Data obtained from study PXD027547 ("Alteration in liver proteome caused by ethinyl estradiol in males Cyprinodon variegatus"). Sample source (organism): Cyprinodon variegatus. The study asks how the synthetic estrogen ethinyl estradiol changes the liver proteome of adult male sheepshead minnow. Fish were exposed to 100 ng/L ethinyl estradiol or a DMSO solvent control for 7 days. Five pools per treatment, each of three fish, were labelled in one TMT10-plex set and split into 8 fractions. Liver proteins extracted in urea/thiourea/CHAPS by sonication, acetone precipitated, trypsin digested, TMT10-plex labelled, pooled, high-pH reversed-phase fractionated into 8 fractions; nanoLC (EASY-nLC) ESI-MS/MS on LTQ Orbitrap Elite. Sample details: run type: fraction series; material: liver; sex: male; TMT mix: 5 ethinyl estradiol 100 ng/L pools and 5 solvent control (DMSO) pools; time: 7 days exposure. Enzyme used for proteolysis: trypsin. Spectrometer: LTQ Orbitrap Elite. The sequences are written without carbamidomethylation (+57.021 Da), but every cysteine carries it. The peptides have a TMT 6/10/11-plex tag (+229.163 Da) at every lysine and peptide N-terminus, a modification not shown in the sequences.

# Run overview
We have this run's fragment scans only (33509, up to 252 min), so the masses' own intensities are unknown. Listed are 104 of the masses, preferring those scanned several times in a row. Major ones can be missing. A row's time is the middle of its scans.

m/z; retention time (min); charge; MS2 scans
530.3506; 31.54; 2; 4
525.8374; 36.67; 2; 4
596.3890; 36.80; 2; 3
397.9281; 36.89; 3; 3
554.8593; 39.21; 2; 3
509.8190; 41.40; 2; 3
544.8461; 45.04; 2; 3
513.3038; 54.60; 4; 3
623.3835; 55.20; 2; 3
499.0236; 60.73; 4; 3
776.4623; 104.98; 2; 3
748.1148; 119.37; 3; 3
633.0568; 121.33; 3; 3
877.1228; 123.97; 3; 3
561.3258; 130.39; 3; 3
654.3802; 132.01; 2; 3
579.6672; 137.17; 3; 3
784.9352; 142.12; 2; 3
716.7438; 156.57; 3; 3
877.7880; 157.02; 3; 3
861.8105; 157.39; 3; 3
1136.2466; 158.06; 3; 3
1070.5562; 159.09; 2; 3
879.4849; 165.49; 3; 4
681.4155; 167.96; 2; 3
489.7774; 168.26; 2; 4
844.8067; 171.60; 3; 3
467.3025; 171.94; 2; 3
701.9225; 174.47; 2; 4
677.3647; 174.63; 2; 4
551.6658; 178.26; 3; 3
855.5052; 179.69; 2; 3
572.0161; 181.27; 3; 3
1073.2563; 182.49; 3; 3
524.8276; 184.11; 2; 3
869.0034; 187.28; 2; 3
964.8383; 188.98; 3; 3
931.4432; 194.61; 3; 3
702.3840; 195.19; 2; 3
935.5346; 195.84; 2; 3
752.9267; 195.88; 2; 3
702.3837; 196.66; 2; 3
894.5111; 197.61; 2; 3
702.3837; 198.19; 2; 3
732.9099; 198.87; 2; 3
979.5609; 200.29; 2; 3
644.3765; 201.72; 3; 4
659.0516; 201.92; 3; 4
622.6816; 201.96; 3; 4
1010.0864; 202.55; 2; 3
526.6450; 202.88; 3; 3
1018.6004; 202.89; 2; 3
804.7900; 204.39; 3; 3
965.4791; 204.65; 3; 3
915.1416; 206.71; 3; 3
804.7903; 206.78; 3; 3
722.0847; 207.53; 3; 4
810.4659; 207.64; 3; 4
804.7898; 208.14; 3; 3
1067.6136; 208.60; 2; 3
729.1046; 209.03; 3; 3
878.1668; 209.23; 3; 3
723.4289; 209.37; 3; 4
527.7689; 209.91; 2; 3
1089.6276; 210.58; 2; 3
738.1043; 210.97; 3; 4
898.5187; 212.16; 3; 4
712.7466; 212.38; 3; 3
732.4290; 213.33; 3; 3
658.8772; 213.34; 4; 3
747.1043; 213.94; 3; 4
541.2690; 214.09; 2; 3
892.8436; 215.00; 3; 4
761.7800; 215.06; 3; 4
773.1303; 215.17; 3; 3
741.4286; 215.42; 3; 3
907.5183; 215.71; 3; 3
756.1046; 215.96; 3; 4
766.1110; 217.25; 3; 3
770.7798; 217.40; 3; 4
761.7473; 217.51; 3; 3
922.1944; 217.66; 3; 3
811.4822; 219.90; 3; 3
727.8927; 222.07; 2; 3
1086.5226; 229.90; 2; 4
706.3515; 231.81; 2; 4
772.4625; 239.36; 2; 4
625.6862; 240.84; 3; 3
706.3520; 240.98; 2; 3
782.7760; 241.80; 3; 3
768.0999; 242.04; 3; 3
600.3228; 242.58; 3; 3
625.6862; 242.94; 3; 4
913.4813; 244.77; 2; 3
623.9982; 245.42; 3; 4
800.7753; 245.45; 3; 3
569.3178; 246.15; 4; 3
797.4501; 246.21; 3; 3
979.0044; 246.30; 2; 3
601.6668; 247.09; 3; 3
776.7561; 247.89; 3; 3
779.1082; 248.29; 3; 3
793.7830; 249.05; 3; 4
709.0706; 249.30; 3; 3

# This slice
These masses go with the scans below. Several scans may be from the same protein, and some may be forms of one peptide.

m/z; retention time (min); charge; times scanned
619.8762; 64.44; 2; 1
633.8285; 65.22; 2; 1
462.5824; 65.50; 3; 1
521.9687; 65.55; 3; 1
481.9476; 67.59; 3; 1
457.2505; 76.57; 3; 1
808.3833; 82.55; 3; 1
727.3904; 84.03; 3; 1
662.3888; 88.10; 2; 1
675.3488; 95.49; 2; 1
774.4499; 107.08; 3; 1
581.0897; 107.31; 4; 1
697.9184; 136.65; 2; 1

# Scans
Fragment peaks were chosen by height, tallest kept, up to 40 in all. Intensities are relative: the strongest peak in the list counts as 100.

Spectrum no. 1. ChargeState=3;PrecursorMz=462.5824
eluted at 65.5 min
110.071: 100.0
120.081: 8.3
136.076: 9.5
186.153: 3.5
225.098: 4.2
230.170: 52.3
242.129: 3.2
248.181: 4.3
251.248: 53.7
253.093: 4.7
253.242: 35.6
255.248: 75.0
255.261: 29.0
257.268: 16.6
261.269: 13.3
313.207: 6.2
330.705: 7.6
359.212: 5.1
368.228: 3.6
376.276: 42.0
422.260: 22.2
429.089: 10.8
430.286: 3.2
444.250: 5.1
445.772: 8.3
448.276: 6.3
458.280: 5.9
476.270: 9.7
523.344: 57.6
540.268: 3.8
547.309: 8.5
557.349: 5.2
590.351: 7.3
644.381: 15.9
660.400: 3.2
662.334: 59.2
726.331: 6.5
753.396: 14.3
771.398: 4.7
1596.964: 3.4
Identified fragments:
110.071 → immonium H
120.081 → immonium F
136.076 → immonium Y
230.170 → cleaved tag
330.705 → y3++
376.276 → y1
476.270 → b2-CH4SO
523.344 → y2
540.268 → b2
547.309 → b3-CH4SO
660.400 → y3
662.334 → b4-CH4SO
726.331 → b4
Likeliest peptide: M[+15.9949]YADHFK 0.99
Source protein: Flavin-containing monooxygenase (A0A3Q2D7L2)

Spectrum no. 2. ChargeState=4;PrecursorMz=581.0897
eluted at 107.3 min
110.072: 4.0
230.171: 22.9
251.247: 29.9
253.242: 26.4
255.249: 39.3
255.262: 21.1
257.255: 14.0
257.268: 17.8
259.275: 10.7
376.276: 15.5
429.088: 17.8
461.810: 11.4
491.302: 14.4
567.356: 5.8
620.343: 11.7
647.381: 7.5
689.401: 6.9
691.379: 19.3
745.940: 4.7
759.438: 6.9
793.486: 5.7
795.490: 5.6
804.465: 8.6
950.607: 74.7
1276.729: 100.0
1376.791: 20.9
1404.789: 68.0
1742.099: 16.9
Identified fragments:
230.171 → cleaved tag
376.276 → y1
491.302 → y2
620.343 → y3
691.379 → y4
759.438 → b9++
804.465 → y5
950.607 → b4
1276.729 → b7
1376.791 → a8
1404.789 → b8
Likeliest peptide: YSLKPNDQILAEDK 0.99
Source protein: Adenosine kinase (A0A3Q2DBL2)

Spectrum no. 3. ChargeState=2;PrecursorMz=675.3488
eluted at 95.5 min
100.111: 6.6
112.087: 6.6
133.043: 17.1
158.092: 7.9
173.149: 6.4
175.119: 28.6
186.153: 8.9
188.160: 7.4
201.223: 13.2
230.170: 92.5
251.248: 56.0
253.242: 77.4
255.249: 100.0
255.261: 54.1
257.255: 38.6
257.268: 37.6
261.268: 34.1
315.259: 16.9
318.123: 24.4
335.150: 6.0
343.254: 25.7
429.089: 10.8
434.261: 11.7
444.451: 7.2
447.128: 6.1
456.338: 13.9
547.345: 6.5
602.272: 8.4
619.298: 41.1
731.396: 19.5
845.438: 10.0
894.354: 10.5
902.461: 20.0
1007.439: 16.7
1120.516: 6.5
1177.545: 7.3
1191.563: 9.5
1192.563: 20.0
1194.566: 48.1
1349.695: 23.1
Identified fragments:
112.087 → immonium R-NH3
133.043 → immonium C(cam)
158.092 → y1-NH3
175.119 → y1
230.170 → cleaved tag
315.259 → a1
318.123 → y2-NH3
335.150 → y2
343.254 → b1
447.128 → internal CDNG
456.338 → b2
602.272 → y5-NH3
619.298 → y5
731.396 → b4
845.438 → b5
894.354 → y7
902.461 → b6
1007.439 → y8
Likeliest peptide: LLCDNGLCR 0.99
Source protein: Fibrillin-1 (A0A3Q2E0A0)

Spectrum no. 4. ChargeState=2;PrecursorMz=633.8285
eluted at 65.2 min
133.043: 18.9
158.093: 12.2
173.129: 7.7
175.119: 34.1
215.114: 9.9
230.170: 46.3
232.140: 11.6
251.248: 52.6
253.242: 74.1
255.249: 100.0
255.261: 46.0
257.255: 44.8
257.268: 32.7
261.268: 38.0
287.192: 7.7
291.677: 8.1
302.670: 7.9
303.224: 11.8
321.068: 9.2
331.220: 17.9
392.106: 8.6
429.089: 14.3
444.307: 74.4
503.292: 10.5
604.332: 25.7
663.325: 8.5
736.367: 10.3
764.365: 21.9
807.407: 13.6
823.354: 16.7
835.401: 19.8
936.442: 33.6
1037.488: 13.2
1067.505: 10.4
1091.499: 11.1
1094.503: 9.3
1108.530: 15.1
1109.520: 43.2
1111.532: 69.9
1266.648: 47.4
Identified fragments:
133.043 → immonium C(cam)
158.093 → y1-NH3
175.119 → y1
215.114 → y2-NH3
230.170 → cleaved tag
232.140 → y2
303.224 → a1
331.220 → b1
392.106 → internal CCA
444.307 → b2
503.292 → y5
604.332 → b3
663.325 → y6
736.367 → a4
764.365 → b4
807.407 → a5
823.354 → y7
835.401 → b5
936.442 → b6
1266.648 → prec
Likeliest peptide: TLCCATVGR 0.99
Source protein: Fibrillin-1 (A0A3Q2E0A0)

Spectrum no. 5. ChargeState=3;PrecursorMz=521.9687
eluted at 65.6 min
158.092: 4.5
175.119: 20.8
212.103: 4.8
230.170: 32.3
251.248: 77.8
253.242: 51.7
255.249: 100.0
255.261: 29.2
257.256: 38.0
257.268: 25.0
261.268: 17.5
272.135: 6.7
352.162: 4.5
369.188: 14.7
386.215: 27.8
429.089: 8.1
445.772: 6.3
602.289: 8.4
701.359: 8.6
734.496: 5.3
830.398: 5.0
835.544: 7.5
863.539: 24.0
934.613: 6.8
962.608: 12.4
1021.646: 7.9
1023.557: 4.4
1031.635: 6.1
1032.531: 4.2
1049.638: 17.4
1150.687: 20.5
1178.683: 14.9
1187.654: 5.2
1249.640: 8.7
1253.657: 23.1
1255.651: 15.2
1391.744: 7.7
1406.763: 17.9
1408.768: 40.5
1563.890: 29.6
Identified fragments:
158.092 → y1-NH3
175.119 → y1
230.170 → cleaved tag
272.135 → y2-NH3
369.188 → y3-NH3
386.215 → y3
602.289 → y5
701.359 → y6
734.496 → b2
830.398 → y7
835.544 → a3
863.539 → b3
934.613 → a4
962.608 → b4
1021.646 → a5
1031.635 → b5-H2O
1049.638 → b5
1150.687 → a6
1178.683 → b6
1187.654 → y8
1563.890 → prec
Likeliest peptide: FKEVSEPNR 0.99
Source protein: Flavin-containing monooxygenase (A0A3Q2D7L2)

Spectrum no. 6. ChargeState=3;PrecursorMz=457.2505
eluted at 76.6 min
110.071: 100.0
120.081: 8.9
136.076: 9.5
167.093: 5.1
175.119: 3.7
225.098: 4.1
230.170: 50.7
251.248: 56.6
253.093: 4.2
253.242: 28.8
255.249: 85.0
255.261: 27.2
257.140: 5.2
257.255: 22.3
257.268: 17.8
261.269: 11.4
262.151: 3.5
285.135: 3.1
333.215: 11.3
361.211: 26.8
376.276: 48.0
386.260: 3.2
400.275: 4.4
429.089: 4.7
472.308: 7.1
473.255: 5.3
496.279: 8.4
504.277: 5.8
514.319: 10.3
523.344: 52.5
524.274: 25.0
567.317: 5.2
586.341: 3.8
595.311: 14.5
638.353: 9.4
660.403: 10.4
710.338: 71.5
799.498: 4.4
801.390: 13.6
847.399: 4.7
Relative to scan 1, the neutral mass is about 16.00 Da lighter. The peaks in common include scan 1's y1, y2 and y3. Moved by the same mass: that scan's b2 to 524.274, b4 to 710.338.
Identified fragments:
110.071 → immonium H
120.081 → immonium F
136.076 → immonium Y
225.098 → internal DH-CO
230.170 → cleaved tag
253.093 → internal DH
257.140 → internal HF-CO
285.135 → internal HF
333.215 → a1
361.211 → b1
376.276 → y1
496.279 → a2
523.344 → y2
524.274 → b2
567.317 → a3
595.311 → b3
660.403 → y3
710.338 → b4
847.399 → b5
Likeliest peptide: MYADHFK 0.99
Source protein: Flavin-containing monooxygenase (A0A3Q2D7L2)

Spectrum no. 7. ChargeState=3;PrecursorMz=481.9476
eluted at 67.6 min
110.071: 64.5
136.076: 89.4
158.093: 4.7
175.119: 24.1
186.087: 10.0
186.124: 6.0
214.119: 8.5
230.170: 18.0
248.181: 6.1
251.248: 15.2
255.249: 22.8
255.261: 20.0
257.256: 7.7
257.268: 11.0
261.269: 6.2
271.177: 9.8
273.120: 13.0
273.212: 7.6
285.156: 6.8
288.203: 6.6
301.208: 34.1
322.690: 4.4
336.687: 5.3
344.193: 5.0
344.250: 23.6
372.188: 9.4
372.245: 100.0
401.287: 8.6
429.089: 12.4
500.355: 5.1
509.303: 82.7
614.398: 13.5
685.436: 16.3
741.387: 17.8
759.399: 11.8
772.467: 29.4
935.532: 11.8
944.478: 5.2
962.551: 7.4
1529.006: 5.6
Identified fragments:
110.071 → immonium H
136.076 → immonium Y
158.093 → y1-NH3
175.119 → y1
186.087 → internal AN
186.124 → internal NV-CO
214.119 → internal NV
230.170 → cleaved tag
271.177 → y2-NH3
273.120 → internal SAN
273.212 → a1
285.156 → internal ANV
288.203 → y2
301.208 → b1
336.687 → b4++
344.250 → a2
372.188 → internal SANV
372.245 → b2
401.287 → y3
500.355 → y4
509.303 → b3
614.398 → y5
685.436 → y6
741.387 → b5-H2O
759.399 → b5
772.467 → y7
935.532 → y8
944.478 → b7
Likeliest peptide: AAHYSANVIIR 0.99
Source protein: Adenosine kinase (A0A3Q2DBL2)

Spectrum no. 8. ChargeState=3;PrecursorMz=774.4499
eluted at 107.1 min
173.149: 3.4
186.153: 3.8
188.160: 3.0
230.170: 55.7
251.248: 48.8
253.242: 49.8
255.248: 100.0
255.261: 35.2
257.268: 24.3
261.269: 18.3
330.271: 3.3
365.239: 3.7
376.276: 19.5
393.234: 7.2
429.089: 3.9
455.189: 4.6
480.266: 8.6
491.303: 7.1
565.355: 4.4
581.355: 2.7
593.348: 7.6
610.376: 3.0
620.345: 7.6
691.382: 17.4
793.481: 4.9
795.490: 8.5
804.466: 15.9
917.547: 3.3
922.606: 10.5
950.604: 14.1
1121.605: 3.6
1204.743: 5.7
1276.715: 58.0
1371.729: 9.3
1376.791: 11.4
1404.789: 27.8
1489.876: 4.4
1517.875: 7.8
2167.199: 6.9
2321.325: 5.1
Same neutral mass as scan 2, at another charge and at about the same time. Recurring here: that scan's b4, b8, y1, y2, y3, y4 and y5.
Identified fragments:
230.170 → cleaved tag
365.239 → a1
376.276 → y1
393.234 → b1
455.189 → internal PNDQ
480.266 → b2
491.303 → y2
565.355 → a3
581.355 → b6++
593.348 → b3
620.345 → y3
691.382 → y4
804.466 → y5
917.547 → y6
922.606 → a4
950.604 → b4
1371.729 → y10
1376.791 → a8
1404.789 → b8
1489.876 → a9
1517.875 → b9
2321.325 → prec
Likeliest peptide: YSLKPNDQILAEDK 0.99
Source protein: Adenosine kinase (A0A3Q2DBL2)

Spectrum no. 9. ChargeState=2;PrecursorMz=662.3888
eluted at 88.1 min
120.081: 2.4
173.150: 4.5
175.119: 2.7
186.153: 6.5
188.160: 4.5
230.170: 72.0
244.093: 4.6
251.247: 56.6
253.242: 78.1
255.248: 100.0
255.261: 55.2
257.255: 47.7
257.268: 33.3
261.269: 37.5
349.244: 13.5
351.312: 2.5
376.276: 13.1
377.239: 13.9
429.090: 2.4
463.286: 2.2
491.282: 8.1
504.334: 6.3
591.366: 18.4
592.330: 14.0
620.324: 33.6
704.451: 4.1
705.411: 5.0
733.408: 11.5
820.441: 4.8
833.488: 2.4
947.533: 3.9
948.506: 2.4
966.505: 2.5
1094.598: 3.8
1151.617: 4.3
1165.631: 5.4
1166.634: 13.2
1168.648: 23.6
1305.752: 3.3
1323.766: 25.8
Identified fragments:
120.081 → immonium F
230.170 → cleaved tag
349.244 → a1
376.276 → y1
377.239 → b1
463.286 → a2
491.282 → b2
504.334 → y2
591.366 → y3
592.330 → a3
620.324 → b3
704.451 → y4
705.411 → a4
733.408 → b4
820.441 → b5
833.488 → y5
947.533 → y6
948.506 → b6
1323.766 → prec
Likeliest peptide: FNEISQK 0.99
Source protein: Fibrillin-1 (A0A3Q2E0A0)

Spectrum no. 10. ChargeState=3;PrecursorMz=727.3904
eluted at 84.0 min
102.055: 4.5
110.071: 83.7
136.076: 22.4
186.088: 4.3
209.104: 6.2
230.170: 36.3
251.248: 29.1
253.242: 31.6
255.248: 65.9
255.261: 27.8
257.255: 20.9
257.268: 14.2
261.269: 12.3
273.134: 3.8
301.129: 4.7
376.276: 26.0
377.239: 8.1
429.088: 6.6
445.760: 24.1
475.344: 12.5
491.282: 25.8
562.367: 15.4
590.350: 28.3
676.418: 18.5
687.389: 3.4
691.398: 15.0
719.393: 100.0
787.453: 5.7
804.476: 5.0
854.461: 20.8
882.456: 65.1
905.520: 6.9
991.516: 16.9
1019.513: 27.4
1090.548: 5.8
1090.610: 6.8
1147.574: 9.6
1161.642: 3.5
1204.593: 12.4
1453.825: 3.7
Identified fragments:
102.055 → immonium E
110.071 → immonium H
136.076 → immonium Y
186.088 → internal AGG
209.104 → internal HA
230.170 → cleaved tag
273.134 → internal YH-CO
301.129 → internal YH
376.276 → y1
377.239 → b1
475.344 → y2
491.282 → b2
590.350 → b3
676.418 → y4
691.398 → a4
719.393 → b4
787.453 → y5-NH3
804.476 → y5
854.461 → a5
882.456 → b5
905.520 → y6
991.516 → a6
1019.513 → b6
1090.548 → b7
1090.610 → y9
1147.574 → b8
1161.642 → y10
1204.593 → b9
Likeliest peptide: FNVEYHAGGATQNSVK 0.99
Source protein: Adenosine kinase (A0A3Q2DBL2)

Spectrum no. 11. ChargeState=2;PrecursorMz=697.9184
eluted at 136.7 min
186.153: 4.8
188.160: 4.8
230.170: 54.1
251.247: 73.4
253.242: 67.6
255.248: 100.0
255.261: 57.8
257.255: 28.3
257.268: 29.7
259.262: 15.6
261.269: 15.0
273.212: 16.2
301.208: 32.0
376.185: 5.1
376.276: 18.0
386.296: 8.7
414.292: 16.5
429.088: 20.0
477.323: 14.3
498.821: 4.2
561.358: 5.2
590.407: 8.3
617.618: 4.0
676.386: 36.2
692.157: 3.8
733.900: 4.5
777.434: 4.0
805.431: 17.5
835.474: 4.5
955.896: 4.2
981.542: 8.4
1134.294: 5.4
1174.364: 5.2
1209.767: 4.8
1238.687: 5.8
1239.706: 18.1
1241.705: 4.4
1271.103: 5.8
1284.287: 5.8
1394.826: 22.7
Identified fragments:
230.170 → cleaved tag
273.212 → a1
301.208 → b1
376.185 → internal LFD
376.276 → y1
386.296 → a2
414.292 → b2
477.323 → y2
561.358 → b3
590.407 → y3
676.386 → b4
777.434 → a5
805.431 → b5
981.542 → y6
1394.826 → prec
Likeliest peptide: ALFDELTK 0.99
Source protein: Adenosine kinase (A0A3Q2DBL2)

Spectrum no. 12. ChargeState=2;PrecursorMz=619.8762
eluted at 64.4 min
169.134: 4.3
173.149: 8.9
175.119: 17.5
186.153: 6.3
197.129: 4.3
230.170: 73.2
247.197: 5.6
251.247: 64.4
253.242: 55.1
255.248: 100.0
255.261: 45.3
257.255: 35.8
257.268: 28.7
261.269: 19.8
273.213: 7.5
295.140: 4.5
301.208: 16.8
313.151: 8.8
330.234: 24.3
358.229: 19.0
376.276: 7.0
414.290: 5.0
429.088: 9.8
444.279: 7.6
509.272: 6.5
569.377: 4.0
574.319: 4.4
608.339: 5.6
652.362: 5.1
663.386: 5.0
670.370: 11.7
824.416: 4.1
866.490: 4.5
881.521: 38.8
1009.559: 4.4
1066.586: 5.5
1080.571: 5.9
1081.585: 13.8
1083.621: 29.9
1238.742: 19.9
Identified fragments:
175.119 → y1
230.170 → cleaved tag
330.234 → a1
358.229 → b1
569.377 → y5
652.362 → b5-H2O
670.370 → b5
866.490 → b7
881.521 → y9
1238.742 → prec
Likeliest peptide: QPGASPVVVR 0.90
Source protein: Phosphoribosylglycinamide formyltransferase (A0A3Q2D3C4)

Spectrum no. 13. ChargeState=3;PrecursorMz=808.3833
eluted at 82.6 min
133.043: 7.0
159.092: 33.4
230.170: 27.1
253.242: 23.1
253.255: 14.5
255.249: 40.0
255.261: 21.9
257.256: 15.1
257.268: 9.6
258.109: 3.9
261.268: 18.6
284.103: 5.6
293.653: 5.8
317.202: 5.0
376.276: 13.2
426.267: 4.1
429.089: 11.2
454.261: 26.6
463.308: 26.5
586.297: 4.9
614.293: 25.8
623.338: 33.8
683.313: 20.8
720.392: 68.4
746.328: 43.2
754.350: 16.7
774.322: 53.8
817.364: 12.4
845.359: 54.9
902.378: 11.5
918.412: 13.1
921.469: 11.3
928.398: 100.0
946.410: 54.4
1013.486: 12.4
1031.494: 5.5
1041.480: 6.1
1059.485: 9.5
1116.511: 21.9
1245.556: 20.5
Identified fragments:
133.043 → immonium C(cam)
159.092 → immonium W
230.170 → cleaved tag
258.109 → internal GEA
317.202 → b1
376.276 → y1
426.267 → a2
454.261 → b2
463.308 → y2
586.297 → a3
614.293 → b3
623.338 → y3
720.392 → y4
746.328 → a4
774.322 → b4
817.364 → a5
845.359 → b5
918.412 → a6
921.469 → y6
928.398 → b6-H2O
946.410 → b6
1031.494 → a7
1041.480 → b7-H2O
1059.485 → b7
1116.511 → b8
1245.556 → b9
Likeliest peptide: SHCCATLGEAWNSPCSK 0.99
Source protein: Fibrillin-1 (A0A3Q2E0A0)

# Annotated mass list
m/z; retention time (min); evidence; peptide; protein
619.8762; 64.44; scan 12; QPGASPVVVR; Phosphoribosylglycinamide formyltransferase (A0A3Q2D3C4)
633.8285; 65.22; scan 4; TLCCATVGR; Fibrillin-1 (A0A3Q2E0A0)
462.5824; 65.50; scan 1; M[+15.9949]YADHFK; Flavin-containing monooxygenase (A0A3Q2D7L2)
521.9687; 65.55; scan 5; FKEVSEPNR; Flavin-containing monooxygenase (A0A3Q2D7L2)
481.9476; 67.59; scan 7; AAHYSANVIIR; Adenosine kinase (A0A3Q2DBL2)
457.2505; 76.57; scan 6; MYADHFK; Flavin-containing monooxygenase (A0A3Q2D7L2)
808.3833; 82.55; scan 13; SHCCATLGEAWNSPCSK; Fibrillin-1 (A0A3Q2E0A0)
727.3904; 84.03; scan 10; FNVEYHAGGATQNSVK; Adenosine kinase (A0A3Q2DBL2)
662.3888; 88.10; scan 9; FNEISQK; Fibrillin-1 (A0A3Q2E0A0)
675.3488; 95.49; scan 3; LLCDNGLCR; Fibrillin-1 (A0A3Q2E0A0)
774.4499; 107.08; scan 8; YSLKPNDQILAEDK; Adenosine kinase (A0A3Q2DBL2)
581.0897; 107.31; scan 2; YSLKPNDQILAEDK; Adenosine kinase (A0A3Q2DBL2)
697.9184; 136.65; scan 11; ALFDELTK; Adenosine kinase (A0A3Q2DBL2)

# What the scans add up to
- Scans 1, 5 and 6: 2 peptides of Flavin-containing monooxygenase (A0A3Q2D7L2). These scans cover residues 59-67 and 109-115 of its 324 residues.
- Scans 2, 7, 8, 10 and 11: 4 peptides of Adenosine kinase (A0A3Q2DBL2). These scans cover residues 57-70, 73-80, 82-97 and 348-358 of its 371 residues.
- Scans 3, 4, 9 and 13: 4 peptides of Fibrillin-1 (A0A3Q2E0A0). These scans cover residues 169-177, 241-247, 758-766 and 857-873 of its 2829 residues.